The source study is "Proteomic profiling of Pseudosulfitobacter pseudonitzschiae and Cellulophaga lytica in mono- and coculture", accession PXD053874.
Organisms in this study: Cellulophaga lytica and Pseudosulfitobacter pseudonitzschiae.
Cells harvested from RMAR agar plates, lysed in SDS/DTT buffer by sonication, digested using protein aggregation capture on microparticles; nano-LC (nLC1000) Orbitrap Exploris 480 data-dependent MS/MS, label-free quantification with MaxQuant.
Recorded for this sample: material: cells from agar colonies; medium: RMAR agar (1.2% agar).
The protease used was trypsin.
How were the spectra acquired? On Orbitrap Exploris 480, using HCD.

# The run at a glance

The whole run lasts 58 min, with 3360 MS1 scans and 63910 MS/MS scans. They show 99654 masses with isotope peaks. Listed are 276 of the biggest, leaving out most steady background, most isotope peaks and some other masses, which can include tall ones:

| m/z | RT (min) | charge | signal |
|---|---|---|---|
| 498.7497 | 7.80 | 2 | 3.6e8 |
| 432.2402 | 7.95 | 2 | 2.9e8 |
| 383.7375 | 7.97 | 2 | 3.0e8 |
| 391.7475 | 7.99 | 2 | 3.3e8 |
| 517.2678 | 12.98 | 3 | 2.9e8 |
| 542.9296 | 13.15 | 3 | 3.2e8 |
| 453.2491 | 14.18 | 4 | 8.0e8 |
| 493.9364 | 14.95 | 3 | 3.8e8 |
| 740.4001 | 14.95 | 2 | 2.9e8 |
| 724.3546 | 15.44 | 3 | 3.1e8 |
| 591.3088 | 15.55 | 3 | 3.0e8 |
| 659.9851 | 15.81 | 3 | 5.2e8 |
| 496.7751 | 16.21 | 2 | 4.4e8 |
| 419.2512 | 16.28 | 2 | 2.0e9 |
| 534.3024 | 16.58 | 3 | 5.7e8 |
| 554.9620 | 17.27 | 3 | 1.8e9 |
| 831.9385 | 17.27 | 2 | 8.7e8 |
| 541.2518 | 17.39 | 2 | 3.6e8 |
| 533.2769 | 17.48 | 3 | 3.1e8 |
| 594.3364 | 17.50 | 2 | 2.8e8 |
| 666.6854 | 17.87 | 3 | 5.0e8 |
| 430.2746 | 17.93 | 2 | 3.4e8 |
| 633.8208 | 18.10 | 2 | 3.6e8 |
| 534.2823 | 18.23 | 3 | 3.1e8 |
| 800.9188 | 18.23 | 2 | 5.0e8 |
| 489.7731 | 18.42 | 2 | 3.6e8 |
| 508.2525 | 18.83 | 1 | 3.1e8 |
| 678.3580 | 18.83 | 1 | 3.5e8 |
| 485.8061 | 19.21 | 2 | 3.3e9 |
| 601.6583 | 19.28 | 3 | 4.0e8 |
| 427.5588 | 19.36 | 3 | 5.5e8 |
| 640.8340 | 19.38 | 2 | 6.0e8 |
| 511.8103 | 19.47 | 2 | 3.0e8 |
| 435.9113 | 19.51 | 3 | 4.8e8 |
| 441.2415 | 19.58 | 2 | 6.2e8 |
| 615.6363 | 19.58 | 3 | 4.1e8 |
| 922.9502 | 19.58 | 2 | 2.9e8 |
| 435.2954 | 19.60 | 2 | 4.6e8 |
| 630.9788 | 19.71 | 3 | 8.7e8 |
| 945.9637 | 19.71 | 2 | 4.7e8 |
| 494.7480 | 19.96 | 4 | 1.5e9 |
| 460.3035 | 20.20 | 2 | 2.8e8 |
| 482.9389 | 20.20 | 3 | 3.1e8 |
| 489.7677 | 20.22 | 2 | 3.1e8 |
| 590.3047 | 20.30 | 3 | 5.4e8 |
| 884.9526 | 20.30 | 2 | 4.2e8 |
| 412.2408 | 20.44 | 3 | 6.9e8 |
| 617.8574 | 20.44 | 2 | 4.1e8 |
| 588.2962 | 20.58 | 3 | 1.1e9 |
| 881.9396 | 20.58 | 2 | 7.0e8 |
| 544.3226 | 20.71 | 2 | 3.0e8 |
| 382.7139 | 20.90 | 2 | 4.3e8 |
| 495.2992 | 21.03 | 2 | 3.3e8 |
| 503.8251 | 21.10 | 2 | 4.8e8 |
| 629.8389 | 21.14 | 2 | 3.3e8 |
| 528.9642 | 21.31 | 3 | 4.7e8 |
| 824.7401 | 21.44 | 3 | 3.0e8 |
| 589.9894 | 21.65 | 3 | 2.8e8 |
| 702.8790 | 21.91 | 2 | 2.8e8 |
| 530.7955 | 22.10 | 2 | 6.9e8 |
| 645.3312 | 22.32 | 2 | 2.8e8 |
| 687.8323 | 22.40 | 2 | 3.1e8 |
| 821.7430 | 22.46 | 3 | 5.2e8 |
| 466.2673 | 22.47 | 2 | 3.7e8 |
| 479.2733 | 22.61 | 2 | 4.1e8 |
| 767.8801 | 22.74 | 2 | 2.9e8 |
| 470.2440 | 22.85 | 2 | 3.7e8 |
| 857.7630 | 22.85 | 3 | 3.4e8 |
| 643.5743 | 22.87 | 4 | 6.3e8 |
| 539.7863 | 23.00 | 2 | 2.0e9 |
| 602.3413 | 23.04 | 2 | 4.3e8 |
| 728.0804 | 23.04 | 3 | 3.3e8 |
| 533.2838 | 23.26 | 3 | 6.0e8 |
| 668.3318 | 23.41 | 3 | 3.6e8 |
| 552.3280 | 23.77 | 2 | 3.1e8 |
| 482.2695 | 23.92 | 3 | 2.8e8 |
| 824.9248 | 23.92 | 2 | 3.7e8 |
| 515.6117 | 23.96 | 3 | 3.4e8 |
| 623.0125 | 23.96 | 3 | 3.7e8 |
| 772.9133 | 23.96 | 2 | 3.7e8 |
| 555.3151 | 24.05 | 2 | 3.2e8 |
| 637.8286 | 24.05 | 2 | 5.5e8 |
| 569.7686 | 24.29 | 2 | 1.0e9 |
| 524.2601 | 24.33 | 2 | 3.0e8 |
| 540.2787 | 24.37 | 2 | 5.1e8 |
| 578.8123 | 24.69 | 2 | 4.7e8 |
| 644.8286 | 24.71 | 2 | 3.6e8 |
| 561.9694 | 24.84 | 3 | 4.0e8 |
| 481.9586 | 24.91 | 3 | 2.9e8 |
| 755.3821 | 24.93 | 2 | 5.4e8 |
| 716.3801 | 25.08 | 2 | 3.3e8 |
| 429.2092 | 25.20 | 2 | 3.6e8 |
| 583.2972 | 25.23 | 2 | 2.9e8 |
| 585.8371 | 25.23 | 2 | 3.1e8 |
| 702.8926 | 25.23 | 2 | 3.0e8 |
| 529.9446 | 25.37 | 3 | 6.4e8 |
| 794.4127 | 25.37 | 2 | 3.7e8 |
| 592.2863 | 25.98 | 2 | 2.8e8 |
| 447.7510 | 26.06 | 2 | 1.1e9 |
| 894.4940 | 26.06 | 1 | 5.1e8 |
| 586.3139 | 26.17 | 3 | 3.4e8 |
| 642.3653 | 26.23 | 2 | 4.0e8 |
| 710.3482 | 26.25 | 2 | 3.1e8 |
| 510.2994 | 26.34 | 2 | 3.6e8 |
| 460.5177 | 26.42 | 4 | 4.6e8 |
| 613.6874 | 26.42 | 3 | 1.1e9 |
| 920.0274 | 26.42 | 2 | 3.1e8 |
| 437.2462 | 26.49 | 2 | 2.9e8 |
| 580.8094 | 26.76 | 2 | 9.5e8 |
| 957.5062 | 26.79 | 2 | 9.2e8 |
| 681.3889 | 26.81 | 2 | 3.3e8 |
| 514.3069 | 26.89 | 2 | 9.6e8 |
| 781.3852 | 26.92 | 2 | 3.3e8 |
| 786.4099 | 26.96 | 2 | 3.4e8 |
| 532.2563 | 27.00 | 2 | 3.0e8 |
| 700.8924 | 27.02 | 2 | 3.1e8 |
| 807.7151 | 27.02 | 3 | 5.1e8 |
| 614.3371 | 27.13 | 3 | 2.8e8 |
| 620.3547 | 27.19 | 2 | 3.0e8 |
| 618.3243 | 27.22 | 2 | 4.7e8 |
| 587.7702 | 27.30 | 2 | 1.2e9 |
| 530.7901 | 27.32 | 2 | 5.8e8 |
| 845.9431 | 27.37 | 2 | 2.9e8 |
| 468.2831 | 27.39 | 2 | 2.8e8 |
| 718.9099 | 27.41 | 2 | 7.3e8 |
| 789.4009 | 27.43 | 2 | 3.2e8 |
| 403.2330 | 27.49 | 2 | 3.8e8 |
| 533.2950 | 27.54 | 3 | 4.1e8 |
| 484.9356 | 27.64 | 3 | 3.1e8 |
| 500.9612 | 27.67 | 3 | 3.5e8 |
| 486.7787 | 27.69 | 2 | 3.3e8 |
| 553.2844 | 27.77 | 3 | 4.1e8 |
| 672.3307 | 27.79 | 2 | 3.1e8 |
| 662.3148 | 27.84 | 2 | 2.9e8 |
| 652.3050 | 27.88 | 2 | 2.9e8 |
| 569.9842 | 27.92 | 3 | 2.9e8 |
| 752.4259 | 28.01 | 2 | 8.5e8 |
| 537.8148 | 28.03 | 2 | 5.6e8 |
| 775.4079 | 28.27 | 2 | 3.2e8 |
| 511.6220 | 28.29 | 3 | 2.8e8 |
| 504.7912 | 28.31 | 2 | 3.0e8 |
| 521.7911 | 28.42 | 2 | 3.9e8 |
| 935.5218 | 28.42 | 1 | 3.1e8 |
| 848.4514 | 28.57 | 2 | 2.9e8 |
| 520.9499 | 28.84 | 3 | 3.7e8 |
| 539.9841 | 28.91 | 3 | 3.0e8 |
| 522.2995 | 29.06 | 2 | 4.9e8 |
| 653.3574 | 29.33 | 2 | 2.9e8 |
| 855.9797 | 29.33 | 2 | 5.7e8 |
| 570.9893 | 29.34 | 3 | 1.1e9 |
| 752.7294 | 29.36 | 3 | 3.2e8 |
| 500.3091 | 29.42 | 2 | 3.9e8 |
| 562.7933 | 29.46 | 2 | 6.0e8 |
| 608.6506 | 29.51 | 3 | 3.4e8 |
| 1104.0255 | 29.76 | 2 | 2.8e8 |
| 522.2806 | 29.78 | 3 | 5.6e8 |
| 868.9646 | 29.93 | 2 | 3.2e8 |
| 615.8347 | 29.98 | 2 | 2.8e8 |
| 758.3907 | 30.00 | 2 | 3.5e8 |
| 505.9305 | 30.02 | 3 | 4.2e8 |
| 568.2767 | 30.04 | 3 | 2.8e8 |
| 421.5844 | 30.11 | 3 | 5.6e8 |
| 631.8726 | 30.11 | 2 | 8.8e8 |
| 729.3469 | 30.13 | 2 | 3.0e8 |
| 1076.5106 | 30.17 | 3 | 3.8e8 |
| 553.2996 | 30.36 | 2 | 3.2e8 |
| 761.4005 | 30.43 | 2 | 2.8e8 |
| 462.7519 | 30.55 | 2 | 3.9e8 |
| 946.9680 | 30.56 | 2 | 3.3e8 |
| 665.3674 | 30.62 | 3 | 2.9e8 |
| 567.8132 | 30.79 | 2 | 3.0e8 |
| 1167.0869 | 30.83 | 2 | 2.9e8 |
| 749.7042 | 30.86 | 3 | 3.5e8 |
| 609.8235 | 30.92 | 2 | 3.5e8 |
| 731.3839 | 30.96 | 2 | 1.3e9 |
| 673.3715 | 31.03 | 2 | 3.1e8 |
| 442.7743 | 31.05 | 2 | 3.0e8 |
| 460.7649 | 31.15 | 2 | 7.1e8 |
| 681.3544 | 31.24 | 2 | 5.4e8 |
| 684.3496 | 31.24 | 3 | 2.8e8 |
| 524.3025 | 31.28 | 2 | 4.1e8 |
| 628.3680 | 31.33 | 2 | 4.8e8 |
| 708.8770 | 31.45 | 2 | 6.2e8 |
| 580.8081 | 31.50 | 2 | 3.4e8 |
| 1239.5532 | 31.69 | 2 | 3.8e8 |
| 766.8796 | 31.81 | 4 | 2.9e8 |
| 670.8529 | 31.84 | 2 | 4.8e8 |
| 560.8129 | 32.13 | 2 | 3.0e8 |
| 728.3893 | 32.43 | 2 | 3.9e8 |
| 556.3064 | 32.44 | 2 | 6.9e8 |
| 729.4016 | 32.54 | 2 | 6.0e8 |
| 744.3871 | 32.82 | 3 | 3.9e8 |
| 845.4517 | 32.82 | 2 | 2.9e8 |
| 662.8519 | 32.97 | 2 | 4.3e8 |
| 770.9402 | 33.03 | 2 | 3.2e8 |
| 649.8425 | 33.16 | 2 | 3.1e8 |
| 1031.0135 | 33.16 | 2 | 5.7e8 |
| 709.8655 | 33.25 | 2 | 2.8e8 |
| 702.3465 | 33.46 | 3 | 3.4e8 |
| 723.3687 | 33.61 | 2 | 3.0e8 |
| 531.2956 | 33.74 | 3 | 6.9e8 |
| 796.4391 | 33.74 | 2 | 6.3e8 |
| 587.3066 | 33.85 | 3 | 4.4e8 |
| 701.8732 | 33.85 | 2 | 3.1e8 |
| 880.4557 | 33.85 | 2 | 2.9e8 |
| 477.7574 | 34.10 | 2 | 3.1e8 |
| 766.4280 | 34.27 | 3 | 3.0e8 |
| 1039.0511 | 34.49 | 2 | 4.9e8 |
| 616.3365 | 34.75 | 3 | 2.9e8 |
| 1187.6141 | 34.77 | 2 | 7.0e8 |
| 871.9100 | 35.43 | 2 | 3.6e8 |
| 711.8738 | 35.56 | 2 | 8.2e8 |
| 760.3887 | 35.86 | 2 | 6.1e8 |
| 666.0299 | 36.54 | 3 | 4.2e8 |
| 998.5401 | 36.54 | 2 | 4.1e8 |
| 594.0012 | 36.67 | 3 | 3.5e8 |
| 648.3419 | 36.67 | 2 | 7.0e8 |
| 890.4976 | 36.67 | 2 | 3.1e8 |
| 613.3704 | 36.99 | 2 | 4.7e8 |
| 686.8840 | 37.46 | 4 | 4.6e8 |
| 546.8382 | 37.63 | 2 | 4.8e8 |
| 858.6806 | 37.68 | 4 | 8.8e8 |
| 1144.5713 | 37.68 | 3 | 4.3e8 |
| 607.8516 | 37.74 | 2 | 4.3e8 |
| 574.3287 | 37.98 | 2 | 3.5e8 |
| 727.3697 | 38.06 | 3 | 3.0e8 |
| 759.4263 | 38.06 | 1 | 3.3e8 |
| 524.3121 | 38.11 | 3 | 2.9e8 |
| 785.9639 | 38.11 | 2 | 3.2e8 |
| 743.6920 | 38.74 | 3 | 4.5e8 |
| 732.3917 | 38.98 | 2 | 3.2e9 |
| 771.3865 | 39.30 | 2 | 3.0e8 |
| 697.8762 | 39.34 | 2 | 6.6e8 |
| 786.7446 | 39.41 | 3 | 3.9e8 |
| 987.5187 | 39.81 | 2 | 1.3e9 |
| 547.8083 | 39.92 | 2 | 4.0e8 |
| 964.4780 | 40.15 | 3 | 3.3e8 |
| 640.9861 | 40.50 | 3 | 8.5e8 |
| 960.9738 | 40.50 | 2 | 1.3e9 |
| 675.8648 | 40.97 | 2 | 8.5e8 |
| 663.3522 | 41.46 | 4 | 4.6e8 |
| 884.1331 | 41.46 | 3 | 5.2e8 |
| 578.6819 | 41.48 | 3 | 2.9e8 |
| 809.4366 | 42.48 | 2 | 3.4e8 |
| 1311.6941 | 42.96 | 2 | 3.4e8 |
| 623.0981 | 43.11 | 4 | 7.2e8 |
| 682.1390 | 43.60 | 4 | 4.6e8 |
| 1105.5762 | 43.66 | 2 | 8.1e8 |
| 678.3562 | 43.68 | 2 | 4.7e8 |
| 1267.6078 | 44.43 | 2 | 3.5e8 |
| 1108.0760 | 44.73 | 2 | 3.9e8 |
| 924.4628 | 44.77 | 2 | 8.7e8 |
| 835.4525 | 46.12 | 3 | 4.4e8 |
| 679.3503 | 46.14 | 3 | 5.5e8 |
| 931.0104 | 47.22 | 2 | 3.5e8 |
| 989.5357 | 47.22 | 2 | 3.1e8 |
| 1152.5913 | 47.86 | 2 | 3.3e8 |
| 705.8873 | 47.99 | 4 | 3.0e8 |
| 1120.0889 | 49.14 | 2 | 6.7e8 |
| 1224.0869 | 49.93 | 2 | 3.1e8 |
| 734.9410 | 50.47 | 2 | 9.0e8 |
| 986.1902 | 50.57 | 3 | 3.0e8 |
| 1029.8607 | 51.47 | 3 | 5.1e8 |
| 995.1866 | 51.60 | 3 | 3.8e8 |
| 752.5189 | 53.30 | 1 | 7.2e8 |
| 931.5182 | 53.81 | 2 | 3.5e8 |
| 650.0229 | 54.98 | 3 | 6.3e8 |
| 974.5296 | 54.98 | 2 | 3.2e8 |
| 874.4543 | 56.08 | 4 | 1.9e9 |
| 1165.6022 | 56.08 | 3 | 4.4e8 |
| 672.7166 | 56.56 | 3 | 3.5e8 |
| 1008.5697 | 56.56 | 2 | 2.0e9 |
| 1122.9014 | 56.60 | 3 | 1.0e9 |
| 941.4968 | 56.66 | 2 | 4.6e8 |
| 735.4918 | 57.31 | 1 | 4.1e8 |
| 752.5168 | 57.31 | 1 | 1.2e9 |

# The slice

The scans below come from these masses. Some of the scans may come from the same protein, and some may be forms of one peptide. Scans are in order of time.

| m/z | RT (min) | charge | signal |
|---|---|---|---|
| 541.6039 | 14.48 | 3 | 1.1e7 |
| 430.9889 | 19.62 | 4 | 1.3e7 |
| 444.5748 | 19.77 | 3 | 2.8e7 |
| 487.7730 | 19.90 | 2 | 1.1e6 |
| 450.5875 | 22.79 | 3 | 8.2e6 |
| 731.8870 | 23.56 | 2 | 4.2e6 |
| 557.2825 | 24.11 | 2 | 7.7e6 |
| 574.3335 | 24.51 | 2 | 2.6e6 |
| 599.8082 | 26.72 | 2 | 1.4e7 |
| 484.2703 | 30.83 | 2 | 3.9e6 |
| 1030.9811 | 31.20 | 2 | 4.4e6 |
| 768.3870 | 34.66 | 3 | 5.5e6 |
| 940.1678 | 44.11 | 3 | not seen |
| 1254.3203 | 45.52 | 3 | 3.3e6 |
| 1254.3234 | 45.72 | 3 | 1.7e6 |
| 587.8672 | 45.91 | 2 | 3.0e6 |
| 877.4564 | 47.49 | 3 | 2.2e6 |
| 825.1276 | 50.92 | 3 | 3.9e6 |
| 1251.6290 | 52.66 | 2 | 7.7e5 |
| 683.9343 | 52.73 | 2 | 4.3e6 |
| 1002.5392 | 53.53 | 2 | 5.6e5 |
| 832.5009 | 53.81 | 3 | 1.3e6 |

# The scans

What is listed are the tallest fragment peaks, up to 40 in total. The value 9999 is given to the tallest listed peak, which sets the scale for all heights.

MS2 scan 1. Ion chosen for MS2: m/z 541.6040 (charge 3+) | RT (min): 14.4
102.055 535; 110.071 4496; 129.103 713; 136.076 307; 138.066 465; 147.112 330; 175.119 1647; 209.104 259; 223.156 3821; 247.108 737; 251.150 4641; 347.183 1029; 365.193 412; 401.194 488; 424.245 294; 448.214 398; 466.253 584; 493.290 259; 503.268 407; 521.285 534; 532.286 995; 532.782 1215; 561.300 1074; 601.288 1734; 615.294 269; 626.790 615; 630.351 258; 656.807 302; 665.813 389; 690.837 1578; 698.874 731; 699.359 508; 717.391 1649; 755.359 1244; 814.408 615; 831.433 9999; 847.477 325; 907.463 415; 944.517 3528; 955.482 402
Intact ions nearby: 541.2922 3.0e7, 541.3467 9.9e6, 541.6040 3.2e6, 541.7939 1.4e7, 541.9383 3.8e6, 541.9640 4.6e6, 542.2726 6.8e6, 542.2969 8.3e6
Best candidate: IEKWREDQAYER (85%)
Fragment assignments: y1 (175.119), y9^2 (626.790), y10^2 (690.837), y11^2 (755.359), imm(E) (102.055), imm(Y) (136.076)
Probable co-eluting peptide: HLNGVLSADR (2+), giving b2 (251.150), b3 (365.193), y4 (448.214), b5 (521.285), y5 (561.300), y7 (717.391), y8 (831.433), b9 (907.463), y9 (944.517)

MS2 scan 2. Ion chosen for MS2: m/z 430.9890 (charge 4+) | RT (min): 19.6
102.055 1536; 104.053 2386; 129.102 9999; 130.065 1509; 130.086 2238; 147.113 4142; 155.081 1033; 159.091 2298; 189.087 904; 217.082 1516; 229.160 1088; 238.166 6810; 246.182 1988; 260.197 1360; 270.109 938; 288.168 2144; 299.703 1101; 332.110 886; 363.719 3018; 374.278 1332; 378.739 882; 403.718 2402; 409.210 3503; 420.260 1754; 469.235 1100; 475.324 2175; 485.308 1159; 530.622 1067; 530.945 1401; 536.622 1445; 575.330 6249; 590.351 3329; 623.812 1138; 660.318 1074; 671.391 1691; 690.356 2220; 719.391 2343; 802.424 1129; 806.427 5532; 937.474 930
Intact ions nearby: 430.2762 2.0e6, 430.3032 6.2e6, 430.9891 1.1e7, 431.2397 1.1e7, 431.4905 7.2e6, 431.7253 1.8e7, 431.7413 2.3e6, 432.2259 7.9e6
Best candidate: not identified

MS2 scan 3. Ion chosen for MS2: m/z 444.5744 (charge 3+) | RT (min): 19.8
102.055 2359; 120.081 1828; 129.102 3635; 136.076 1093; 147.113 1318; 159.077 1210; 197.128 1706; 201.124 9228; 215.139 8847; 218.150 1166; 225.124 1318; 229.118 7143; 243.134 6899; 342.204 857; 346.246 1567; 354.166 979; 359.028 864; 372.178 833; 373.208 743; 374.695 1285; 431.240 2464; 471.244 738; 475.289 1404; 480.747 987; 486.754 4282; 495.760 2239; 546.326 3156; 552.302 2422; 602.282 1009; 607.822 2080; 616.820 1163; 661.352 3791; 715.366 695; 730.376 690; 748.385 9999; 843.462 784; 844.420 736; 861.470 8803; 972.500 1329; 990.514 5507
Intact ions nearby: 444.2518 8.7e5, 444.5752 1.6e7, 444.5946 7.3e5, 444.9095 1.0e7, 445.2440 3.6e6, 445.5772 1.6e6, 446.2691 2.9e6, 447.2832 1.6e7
Best candidate: GLHYLSNLATDK (30%)
Fragment assignments: y1 (147.113), y6 (661.352), y7 (748.385), y7^2 (374.695), y8 (861.470), y8^2 (431.240), b4 (471.244), y1-H2O (129.102), y7-H2O (730.376), y8-H2O (843.462), imm(Y) (136.076)

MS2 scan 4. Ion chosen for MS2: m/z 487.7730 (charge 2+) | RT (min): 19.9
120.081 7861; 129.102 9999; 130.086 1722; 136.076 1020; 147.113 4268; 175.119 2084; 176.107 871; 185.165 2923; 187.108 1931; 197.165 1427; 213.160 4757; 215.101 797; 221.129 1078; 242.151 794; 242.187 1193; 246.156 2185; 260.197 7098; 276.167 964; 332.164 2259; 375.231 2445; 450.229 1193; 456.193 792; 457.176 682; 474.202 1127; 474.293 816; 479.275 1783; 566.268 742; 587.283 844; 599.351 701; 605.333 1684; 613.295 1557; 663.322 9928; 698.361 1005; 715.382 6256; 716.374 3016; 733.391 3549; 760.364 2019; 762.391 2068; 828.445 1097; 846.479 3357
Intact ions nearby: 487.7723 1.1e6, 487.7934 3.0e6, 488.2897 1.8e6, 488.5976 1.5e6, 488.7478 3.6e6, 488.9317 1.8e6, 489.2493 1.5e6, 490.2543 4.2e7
Best candidate: VLVPNYNR (65%)
Fragment assignments: y1 (175.119), y4 (566.268), y5 (663.322), y5^2 (332.164), y6 (762.391), b2 (213.160), a2 (185.165), imm(Y) (136.076)

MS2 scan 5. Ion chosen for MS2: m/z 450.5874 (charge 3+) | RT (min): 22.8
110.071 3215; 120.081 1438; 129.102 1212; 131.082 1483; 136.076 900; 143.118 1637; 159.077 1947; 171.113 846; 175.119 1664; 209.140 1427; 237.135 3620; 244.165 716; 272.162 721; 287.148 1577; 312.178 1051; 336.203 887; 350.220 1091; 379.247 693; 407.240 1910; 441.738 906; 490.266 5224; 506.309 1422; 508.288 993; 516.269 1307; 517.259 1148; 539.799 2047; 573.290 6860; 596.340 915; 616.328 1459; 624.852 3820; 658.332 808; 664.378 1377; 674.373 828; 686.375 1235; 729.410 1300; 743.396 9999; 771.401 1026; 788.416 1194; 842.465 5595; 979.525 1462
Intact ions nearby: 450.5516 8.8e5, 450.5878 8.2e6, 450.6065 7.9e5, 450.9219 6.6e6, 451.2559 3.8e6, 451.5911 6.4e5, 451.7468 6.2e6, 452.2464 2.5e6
Best candidate: TGIVHVGIGGFHR (99%)
Fragment assignments: y1 (175.119), y2 (312.178), y4 (516.269), y5 (573.290), y5^2 (287.148), y6 (686.375), y7 (743.396), y8 (842.465), y9 (979.525), y9^2 (490.266), y10^2 (539.799), y11^2 (596.340), y12^2 (624.852), b2 (159.077), b3 (272.162), b5 (508.288), b7 (664.378), a2 (131.082), a3 (244.165), internal GI-CO (143.118), internal GI (171.113), internal VH-CO (209.140), internal VH (237.135), internal VHV (336.203), internal IVH (350.220), internal GIVH (407.240), imm(H) (110.071), imm(F) (120.081)

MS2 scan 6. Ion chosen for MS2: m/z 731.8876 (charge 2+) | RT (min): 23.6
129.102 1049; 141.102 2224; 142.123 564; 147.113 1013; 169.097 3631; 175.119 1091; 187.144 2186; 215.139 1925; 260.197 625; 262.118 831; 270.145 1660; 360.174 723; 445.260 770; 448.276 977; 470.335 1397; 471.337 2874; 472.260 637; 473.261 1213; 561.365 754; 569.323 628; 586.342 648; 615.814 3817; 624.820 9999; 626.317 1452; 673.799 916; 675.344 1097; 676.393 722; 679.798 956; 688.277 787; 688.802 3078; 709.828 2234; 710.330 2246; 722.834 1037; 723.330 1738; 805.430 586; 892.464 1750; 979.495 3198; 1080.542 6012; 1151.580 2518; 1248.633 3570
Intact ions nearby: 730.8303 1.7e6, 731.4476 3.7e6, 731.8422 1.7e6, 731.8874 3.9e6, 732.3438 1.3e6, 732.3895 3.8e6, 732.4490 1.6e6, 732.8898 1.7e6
Best candidate: ITPATSSEDITSLK (99%)
Fragment assignments: y1 (147.113), y2 (260.197), y4 (448.276), y5 (561.365), y6 (676.393), y7 (805.430), y8 (892.464), y9 (979.495), y10 (1080.542), y11 (1151.580), y12 (1248.633), y12^2 (624.820), y13^2 (675.344), b2 (215.139), y1-H2O (129.102), y12-H2O^2 (615.814), a2 (187.144), internal PA-CO (141.102), internal PA (169.097), internal TPA (270.145)

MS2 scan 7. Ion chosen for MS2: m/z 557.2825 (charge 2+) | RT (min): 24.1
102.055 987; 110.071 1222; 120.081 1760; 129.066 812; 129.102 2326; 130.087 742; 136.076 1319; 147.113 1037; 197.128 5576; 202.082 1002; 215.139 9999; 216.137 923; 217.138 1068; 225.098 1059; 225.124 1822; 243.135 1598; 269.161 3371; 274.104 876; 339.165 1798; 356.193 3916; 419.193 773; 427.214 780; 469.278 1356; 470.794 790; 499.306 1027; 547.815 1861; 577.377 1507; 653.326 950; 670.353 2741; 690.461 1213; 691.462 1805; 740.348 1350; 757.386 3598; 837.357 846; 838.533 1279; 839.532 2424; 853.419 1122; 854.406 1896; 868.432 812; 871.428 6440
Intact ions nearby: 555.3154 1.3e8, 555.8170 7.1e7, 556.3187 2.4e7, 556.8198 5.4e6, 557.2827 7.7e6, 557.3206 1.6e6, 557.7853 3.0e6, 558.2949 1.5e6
Best candidate: EINSNSLSHI (99%)
Fragment assignments: y2 (269.161), y3 (356.193), y4 (469.278), y6 (670.353), y7 (757.386), y8 (871.428), b2 (243.135), y6-NH3 (653.326), y8-H2O (853.419), y8-NH3 (854.406), y8-H2O^2 (427.214), b2-H2O (225.124), b3-H2O (339.165), a1 (102.055), a2 (215.139), internal NS (202.082), internal SH (225.098), imm(H) (110.071)

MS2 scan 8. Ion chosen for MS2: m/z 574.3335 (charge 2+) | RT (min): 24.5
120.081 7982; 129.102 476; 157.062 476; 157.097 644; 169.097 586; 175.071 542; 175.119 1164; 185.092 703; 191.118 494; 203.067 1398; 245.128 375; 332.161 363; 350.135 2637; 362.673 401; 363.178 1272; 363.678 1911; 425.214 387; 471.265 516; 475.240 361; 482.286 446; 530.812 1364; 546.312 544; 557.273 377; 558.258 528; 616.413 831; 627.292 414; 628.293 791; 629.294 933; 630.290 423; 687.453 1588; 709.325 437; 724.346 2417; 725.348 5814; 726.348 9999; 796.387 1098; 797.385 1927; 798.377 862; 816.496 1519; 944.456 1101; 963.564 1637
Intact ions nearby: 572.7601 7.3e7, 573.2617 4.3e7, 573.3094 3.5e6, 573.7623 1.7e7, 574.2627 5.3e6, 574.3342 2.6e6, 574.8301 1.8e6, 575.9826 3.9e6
Best candidate: SPFEASILKR (90%)
Fragment assignments: y1 (175.119), y5 (616.413), y6 (687.453), y7 (816.496), y8 (963.564), y8^2 (482.286), y9^2 (530.812), b2 (185.092), b3 (332.161), a2 (157.097), imm(F) (120.081)
Probable co-eluting peptide: SDFAPAMYSR (2+), giving b2 (203.067), b3 (350.135), y3 (425.214), y5 (627.292), y6 (724.346)

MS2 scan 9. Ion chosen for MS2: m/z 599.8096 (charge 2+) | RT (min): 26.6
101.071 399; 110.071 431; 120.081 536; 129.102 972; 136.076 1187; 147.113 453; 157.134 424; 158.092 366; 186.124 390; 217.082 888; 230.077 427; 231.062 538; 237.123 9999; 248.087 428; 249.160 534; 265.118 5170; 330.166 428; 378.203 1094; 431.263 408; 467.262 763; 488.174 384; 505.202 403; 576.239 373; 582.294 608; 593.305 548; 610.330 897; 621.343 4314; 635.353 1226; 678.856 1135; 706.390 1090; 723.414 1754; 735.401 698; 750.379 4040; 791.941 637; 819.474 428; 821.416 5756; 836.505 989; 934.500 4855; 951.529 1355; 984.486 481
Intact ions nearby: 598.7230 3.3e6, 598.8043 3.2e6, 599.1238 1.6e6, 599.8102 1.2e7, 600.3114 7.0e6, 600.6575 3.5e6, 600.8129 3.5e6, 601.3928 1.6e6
Best candidate: QLRPDLLDND (90%)
Fragment assignments: y2 (248.087), b5 (610.330), b6 (723.414), b7 (836.505), b8 (951.529), y2-H2O (230.077), y2-NH3 (231.062), b5-NH3 (593.305), b6-NH3 (706.390), b7-NH3 (819.474), b8-NH3 (934.500), b8-H2O^2 (467.262), a1 (101.071)

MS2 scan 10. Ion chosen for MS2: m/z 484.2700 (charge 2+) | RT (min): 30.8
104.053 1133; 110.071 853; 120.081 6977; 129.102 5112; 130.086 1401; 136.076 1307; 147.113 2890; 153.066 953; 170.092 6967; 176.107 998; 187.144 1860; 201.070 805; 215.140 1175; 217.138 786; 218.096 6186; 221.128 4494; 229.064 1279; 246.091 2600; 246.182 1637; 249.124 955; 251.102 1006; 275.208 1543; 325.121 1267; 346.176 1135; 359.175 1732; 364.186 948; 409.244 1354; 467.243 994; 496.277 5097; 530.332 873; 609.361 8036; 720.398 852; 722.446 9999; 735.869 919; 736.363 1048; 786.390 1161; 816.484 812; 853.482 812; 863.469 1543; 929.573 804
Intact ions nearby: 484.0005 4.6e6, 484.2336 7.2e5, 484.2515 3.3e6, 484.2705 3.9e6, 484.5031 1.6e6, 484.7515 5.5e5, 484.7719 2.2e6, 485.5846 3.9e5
Best candidate: NMLLSYVK (99%)
Fragment assignments: y1 (147.113), y2 (246.182), y3 (409.244), y4 (496.277), y5 (609.361), y6 (722.446), y7 (853.482), b2 (246.091), b3 (359.175), y1-H2O (129.102), y1-NH3 (130.086), b2-NH3 (229.064), a2 (218.096), internal SY (251.102), internal LSY-H2O (346.176), internal LSY (364.186), imm(M) (104.053), imm(Y) (136.076)

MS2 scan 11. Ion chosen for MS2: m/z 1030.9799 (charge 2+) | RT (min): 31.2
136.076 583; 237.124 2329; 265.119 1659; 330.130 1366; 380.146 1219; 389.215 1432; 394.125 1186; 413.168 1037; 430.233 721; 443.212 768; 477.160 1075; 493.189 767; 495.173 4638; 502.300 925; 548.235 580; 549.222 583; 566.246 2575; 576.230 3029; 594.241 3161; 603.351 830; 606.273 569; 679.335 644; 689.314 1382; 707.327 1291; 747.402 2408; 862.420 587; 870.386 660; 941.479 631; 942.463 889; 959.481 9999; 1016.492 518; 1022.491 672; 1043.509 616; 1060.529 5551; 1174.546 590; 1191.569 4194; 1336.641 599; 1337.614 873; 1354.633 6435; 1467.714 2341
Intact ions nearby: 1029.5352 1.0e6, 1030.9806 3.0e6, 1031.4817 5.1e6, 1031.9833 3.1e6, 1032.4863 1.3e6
Best candidate: TYDDVIYMTPDGSTLNQK (99%)
Fragment assignments: y3 (389.215), y4 (502.300), y5 (603.351), y7 (747.402), y8 (862.420), y9 (959.481), y10 (1060.529), y11 (1191.569), y12 (1354.633), y13 (1467.714), b2 (265.119), b3 (380.146), b4 (495.173), b5 (594.241), b6 (707.327), b7 (870.386), y9-NH3 (942.463), y10-NH3 (1043.509), y11-NH3 (1174.546), y12-NH3 (1337.614), b4-H2O (477.160), b5-H2O (576.230), b6-H2O (689.314), a2 (237.124), a5 (566.246), a6 (679.335), internal DDV (330.130), internal YDD (394.125), internal DDVI (443.212), imm(Y) (136.076)

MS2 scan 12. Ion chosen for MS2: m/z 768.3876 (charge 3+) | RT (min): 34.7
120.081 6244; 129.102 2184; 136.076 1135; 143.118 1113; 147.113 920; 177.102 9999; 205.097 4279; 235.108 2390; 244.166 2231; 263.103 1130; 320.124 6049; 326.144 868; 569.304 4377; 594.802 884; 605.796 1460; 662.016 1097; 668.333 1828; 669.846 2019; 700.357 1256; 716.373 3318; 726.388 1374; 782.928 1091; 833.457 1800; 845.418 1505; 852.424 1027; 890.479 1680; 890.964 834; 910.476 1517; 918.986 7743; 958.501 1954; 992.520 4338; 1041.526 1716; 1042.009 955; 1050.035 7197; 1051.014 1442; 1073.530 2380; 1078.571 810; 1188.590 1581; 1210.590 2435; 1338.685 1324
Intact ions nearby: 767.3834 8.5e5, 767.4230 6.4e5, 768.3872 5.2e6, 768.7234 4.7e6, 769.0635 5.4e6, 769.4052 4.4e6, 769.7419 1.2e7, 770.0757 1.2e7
Best candidate: GFDFGNTLIKHDLEFPNNPK (99%)
Fragment assignments: y1 (147.113), y2 (244.166), y5 (569.304), y6 (716.373), y7 (845.418), y8 (958.501), y9 (1073.530), y10 (1210.590), y10^2 (605.796), y11 (1338.685), y11^2 (669.846), y12^2 (726.388), y13^2 (782.928), y14^2 (833.457), y15^2 (890.479), y16^2 (918.986), y17^2 (992.520), y17^3 (662.016), y18^2 (1050.035), y18^3 (700.357), b2 (205.097), b3 (320.124), y1-H2O (129.102), y16-NH3^2 (910.476), y18-NH3^2 (1041.526), a2 (177.102), internal FD-CO (235.108), internal FD (263.103), internal PNN (326.144), imm(F) (120.081)

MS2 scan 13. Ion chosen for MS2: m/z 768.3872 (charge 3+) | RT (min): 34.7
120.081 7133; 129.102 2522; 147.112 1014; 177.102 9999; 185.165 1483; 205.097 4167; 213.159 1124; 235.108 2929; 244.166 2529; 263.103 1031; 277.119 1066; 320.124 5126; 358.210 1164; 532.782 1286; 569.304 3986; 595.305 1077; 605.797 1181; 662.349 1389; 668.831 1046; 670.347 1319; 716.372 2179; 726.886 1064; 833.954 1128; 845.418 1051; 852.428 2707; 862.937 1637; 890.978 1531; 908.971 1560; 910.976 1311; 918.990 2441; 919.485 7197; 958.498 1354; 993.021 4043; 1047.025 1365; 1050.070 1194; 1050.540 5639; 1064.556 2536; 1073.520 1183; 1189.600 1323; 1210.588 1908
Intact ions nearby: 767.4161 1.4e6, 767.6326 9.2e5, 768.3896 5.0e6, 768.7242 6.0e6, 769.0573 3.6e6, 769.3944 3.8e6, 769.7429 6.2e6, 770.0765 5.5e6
Same precursor as scan 12 and at about the same time. Recurring here: scan 12's y5, y6, y7, y8, y9, y10, y10^2 and y16^2.
Best candidate: GFDFGNTLIKHDLEFPNNPK (99%)
Fragment assignments: y1 (147.112), y2 (244.166), y3 (358.210), y5 (569.304), y6 (716.372), y7 (845.418), y8 (958.498), y9 (1073.520), y10 (1210.588), y10^2 (605.797), y16^2 (918.990), b2 (205.097), b3 (320.124), y1-H2O (129.102), a2 (177.102), internal FD-CO (235.108), internal FD (263.103), internal EF (277.119), imm(F) (120.081)

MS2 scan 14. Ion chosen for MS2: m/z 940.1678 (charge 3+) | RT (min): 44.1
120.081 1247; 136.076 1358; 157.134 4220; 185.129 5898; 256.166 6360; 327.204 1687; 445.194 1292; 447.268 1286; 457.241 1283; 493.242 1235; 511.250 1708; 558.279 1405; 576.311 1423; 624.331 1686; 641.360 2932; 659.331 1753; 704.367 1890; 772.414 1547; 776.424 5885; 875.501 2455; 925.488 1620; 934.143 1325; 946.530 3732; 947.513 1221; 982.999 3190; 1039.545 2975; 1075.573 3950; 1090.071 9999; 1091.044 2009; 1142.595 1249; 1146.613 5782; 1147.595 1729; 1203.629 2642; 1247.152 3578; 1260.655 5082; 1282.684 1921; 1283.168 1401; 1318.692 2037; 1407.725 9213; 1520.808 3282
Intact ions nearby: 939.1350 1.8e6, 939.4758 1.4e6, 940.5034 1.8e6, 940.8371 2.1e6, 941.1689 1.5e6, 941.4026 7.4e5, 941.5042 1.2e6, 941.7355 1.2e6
Best candidate: unidentified
Several fragments fit a peptide of similar m/z: ALAASNITLDDTLIFNAEAVSLESGKR (3+), giving b2 (185.129), b3 (256.166), b4 (327.204), y4 (447.268), y5 (576.311), b7 (641.360), y7 (776.424), y8 (875.501), y9 (946.530), y10 (1075.573), y11 (1146.613), y12 (1260.655), y13 (1407.725), y14 (1520.808)

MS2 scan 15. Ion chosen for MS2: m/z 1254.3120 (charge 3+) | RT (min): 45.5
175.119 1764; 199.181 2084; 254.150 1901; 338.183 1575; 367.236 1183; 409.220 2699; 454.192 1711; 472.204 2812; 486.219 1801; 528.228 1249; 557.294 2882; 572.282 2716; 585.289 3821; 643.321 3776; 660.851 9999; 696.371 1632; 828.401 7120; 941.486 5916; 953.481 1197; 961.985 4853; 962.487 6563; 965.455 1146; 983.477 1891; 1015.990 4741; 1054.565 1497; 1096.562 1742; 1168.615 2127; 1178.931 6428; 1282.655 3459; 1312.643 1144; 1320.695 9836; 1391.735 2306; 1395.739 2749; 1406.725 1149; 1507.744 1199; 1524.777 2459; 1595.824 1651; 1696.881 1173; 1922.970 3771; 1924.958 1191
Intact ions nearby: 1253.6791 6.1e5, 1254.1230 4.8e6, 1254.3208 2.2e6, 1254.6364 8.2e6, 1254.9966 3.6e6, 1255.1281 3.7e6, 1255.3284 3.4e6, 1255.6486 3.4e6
Best candidate: LIPGVLNNETSALTDTFQDNLLAPPVYTRPAEYK (60%)
Fragment assignments: y11 (1320.695), y11^2 (660.851), y12 (1391.735), y12^2 (696.371), y32^3 (1178.931), b14-NH3 (1406.725), a2 (199.181), internal PGV (254.150), internal IPGV (367.236)
Probable co-eluting peptide: VAEGDLPETAELNNILGQAYAYR (2+), giving y1 (175.119), y2 (338.183), y3 (409.220), b5 (472.204), y4 (572.282), b6 (585.289), y5 (643.321), y7 (828.401), y8 (941.486), y9 (1054.565), y10 (1168.615), y11 (1282.655), y12 (1395.739), y13 (1524.777), y14 (1595.824), y17 (1922.970)

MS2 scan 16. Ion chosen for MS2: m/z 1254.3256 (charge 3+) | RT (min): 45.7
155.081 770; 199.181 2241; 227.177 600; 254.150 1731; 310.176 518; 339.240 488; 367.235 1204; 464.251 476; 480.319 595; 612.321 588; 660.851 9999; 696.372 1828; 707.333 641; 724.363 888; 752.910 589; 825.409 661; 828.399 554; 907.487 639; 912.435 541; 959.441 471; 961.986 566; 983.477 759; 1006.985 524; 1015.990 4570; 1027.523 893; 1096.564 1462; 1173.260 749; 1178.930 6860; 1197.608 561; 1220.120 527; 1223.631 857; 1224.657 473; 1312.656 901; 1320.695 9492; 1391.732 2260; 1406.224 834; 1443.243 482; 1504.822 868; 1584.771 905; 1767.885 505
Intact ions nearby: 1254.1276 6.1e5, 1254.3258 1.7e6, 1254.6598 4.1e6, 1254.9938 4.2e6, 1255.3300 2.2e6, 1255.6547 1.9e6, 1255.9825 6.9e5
Best candidate: LIPGVLNNETSALTDTFQDNLLAPPVYTRPAEYK (90%)
Fragment assignments: y2 (310.176), y8 (1027.523), y10 (1223.631), y10^2 (612.321), y11 (1320.695), y11^2 (660.851), y12 (1391.732), y12^2 (696.372), y13 (1504.822), y13^2 (752.910), y21^2 (1220.120), y25^2 (1406.224), y28^2 (1584.771), y32^2 (1767.885), y32^3 (1178.930), b2 (227.177), b5 (480.319), a2 (199.181), internal PG (155.081), internal PGV (254.150), internal IPGV (367.235)

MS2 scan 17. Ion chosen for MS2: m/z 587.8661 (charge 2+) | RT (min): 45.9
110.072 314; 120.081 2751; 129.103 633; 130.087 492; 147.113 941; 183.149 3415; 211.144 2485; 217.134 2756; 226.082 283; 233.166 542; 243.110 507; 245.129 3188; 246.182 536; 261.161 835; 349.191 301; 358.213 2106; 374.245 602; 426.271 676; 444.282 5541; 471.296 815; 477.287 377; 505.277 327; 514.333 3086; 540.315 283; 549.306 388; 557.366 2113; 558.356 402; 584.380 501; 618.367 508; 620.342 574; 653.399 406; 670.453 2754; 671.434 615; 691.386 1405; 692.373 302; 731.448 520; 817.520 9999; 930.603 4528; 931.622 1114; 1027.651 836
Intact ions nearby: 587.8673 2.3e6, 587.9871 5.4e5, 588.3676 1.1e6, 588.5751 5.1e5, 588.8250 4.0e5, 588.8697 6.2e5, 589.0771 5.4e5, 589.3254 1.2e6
Best candidate: FPIFILPTVK (99%)
Fragment assignments: y1 (147.113), y2 (246.182), y4 (444.282), y5 (557.366), y6 (670.453), y7 (817.520), y8 (930.603), y9 (1027.651), y9^2 (514.333), b2 (245.129), b3 (358.213), b4 (505.277), b5 (618.367), b6 (731.448), y1-H2O (129.103), y1-NH3 (130.087), y4-H2O (426.271), a2 (217.134), a4 (477.287), internal PI-CO (183.149), internal PI (211.144), internal IF-CO (233.166), internal IF (261.161), internal IFI (374.245), internal PIFI (471.296), internal PIFIL (584.380), imm(F) (120.081)

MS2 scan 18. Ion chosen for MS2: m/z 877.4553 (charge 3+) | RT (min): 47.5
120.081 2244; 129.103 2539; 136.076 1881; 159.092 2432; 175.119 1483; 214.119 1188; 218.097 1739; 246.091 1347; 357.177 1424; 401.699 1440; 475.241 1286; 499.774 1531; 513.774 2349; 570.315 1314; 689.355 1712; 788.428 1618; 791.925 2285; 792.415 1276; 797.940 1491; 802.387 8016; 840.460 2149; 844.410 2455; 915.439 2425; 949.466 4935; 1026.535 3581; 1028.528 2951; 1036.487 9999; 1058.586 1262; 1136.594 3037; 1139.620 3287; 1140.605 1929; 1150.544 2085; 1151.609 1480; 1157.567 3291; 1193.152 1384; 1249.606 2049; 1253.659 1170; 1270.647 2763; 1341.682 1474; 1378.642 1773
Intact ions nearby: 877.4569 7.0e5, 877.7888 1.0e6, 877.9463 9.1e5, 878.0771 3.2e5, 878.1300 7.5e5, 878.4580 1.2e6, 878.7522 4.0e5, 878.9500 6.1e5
Best candidate: KAQPSLTNWIIENVSFPNAMVDR (90%)
Fragment assignments: y1 (175.119), y7 (802.387), y7^2 (401.699), y8 (949.466), y8^2 (475.241), y9 (1036.487), y11 (1249.606), y12 (1378.642), b8 (840.460), b9 (1026.535), b9^2 (513.774), b10 (1139.620), b10^2 (570.315), b14^2 (797.940), internal NV (214.119), internal IEN (357.177), imm(F) (120.081), imm(W) (159.092)

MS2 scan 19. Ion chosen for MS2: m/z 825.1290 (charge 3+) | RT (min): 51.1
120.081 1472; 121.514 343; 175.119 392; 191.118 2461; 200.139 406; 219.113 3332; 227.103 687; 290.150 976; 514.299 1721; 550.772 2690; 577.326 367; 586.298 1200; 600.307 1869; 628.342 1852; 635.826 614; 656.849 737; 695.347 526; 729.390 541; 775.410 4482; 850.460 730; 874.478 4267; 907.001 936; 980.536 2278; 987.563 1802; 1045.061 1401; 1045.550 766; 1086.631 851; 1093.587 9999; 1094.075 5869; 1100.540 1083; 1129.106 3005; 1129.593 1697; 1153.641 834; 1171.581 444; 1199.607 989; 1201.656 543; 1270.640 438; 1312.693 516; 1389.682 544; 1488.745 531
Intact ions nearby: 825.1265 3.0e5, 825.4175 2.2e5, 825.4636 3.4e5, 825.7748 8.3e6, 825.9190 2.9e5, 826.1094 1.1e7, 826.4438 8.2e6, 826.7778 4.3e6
Best candidate: QVIGSIVEYLFAPEDPVKVIEK (60%)
Fragment assignments: y10 (1153.641), y10^2 (577.326), a2 (200.139), imm(F) (120.081)

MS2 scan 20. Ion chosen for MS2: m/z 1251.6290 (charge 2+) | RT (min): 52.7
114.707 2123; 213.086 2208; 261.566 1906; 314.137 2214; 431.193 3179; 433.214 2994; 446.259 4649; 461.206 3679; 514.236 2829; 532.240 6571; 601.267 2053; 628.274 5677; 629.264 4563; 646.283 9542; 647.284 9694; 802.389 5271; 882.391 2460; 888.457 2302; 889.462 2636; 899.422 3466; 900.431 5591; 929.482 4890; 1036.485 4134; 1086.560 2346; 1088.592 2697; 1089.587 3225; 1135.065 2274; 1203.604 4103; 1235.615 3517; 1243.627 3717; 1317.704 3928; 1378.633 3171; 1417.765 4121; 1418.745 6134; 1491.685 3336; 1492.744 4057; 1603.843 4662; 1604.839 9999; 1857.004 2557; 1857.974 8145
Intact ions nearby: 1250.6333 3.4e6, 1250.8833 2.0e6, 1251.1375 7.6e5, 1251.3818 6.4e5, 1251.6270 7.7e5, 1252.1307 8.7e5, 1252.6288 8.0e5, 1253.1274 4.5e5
Compared with scan 18, the neutral mass is about 128.10 Da lighter. Recurring here: that scan's y7, y9 and y12.
Best candidate: AQPSLTNWIIENVSFPNAMVDR (55%)
Fragment assignments: y7 (802.389), y9 (1036.485), y12 (1378.633), y14 (1604.839)

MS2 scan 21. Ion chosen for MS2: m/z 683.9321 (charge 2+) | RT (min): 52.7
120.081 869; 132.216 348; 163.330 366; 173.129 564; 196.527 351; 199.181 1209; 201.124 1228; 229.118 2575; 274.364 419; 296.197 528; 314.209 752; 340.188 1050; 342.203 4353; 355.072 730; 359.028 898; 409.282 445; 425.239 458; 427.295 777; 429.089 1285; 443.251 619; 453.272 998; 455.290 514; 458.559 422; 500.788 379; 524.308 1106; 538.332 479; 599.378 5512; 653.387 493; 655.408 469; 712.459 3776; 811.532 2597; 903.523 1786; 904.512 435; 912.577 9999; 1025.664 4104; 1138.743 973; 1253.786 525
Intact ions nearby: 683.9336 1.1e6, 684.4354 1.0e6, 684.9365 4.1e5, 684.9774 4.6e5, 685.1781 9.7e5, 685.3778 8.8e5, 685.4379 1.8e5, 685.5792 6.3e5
Best candidate: IDIITVLPELLK (99%)
Fragment assignments: y5 (599.378), y6 (712.459), y7 (811.532), y8 (912.577), y9 (1025.664), y10 (1138.743), y11 (1253.786), b2 (229.118), b3 (342.203), b4 (455.290), b6 (655.408), b5-H2O (538.332), a2 (201.124), a3 (314.209), a4 (427.295), internal LPE (340.188), internal DIIT (443.251), internal LPEL (453.272)

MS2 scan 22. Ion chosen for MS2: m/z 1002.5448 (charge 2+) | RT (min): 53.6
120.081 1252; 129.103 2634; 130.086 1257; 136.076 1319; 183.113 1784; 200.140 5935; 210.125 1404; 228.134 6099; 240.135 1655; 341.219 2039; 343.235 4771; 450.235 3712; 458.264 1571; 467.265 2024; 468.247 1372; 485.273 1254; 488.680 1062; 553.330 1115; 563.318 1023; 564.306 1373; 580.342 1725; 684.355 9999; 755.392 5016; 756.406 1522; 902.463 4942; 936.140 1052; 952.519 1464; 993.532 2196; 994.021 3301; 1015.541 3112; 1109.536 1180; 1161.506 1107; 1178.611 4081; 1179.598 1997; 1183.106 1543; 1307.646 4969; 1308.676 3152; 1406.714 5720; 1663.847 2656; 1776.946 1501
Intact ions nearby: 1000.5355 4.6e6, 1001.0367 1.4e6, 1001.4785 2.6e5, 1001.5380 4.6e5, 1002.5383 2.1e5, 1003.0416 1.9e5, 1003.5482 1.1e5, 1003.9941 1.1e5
Best candidate: QVIGSIVEYLFAPEDPVK (99%)
Fragment assignments: y3 (343.235), y4 (458.264), y6 (684.355), y7 (755.392), y8 (902.463), y9 (1015.541), y10 (1178.611), y11 (1307.646), y12 (1406.714), y15 (1663.847), y16 (1776.946), b2 (228.134), b3 (341.219), b5 (485.273), y1-H2O (129.103), y1-NH3 (130.086), b2-H2O (210.125), b5-H2O (467.265), b5-NH3 (468.247), b6-H2O (580.342), a2 (200.140), parent-H2O^2 (993.532), parent-NH3^2 (994.021), imm(F) (120.081), imm(Y) (136.076)

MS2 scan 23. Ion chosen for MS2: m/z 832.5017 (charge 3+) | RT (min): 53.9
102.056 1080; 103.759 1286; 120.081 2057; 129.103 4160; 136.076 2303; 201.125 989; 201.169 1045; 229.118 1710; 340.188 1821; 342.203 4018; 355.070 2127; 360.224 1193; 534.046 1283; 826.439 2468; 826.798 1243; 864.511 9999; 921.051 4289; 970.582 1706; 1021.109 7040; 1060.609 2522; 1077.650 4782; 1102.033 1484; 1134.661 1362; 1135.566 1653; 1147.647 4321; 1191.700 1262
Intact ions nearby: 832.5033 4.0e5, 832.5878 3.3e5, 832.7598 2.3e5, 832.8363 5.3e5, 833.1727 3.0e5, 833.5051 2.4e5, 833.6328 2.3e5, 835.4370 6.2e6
Best candidate: IDIITVLPELLKSPFEASILKR (90%)
Fragment assignments: y9 (1060.609), y10 (1147.647), y15^2 (864.511), y16^2 (921.051), y17^2 (970.582), y18^2 (1021.109), y19^2 (1077.650), y21^2 (1191.700), b2 (229.118), b3 (342.203), a2 (201.125), internal LPE (340.188), imm(E) (102.056), imm(F) (120.081)

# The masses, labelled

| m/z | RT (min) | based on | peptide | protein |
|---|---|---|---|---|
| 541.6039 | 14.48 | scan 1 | IEKWREDQAYER | trmD |
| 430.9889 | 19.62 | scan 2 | unknown | - |
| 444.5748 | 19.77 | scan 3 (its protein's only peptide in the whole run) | GLHYLSNLATDK (only a guess) | Cysteine desulfurase (A0A9Q2NKN4), if the peptide is right (rests on one peptide) |
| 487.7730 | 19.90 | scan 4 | VLVPNYNR (uncertain) | Mannitol 2-dehydrogenase (F0RC38), if the peptide is right |
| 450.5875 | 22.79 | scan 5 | TGIVHVGIGGFHR | Mannitol 2-dehydrogenase (F0RC38) |
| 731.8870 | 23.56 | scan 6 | ITPATSSEDITSLK | Mannitol 2-dehydrogenase (F0RC38) |
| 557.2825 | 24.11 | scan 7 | EINSNSLSHI | Mannitol 2-dehydrogenase (F0RC38) |
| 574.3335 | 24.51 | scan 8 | SPFEASILKR | trmD |
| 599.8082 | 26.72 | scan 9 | QLRPDLLDND | trmD |
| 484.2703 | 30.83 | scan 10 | NMLLSYVK | Mannitol 2-dehydrogenase (F0RC38) |
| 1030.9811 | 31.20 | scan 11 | TYDDVIYMTPDGSTLNQK | trmD |
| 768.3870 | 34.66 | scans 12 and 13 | GFDFGNTLIKHDLEFPNNPK | Mannitol 2-dehydrogenase (F0RC38) |
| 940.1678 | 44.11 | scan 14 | unknown | - |
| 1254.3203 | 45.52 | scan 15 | LIPGVLNNETSALTDTFQDNLLAPPVYTRPAEYK (uncertain) | trmD, if the peptide is right |
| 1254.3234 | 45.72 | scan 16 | LIPGVLNNETSALTDTFQDNLLAPPVYTRPAEYK | trmD |
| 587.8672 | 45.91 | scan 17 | FPIFILPTVK | Mannitol 2-dehydrogenase (F0RC38) |
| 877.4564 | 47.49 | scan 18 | KAQPSLTNWIIENVSFPNAMVDR | Mannitol 2-dehydrogenase (F0RC38) |
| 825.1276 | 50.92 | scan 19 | QVIGSIVEYLFAPEDPVKVIEK (uncertain) | Mannitol 2-dehydrogenase (F0RC38), if the peptide is right |
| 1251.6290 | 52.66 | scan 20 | AQPSLTNWIIENVSFPNAMVDR (uncertain) | Mannitol 2-dehydrogenase (F0RC38), if the peptide is right |
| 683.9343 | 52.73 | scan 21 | IDIITVLPELLK | trmD |
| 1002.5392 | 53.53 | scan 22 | QVIGSIVEYLFAPEDPVK | Mannitol 2-dehydrogenase (F0RC38) |
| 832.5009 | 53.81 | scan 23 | IDIITVLPELLKSPFEASILKR | trmD |

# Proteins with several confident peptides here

- Scans 1, 8, 9, 11, 16, 21 and 23: 7 peptides of tRNA (guanine-N(1)-)-methyltransferase (trmD, F0RFA5). These scans cover residues 3-24, 79-96, 154-187, 203-214 and 217-226 of its 226 residues. Scan 15 may belong here too.
- Scans 5, 6, 7, 10, 12, 13, 17, 18 and 22: 8 peptides of Mannitol 2-dehydrogenase (Celly_2885, F0RC38). These scans cover residues 30-42, 100-117, 147-166, 204-248, 385-394 and 489-498 of its 498 residues. Scans 4, 19 and 20 may belong here too.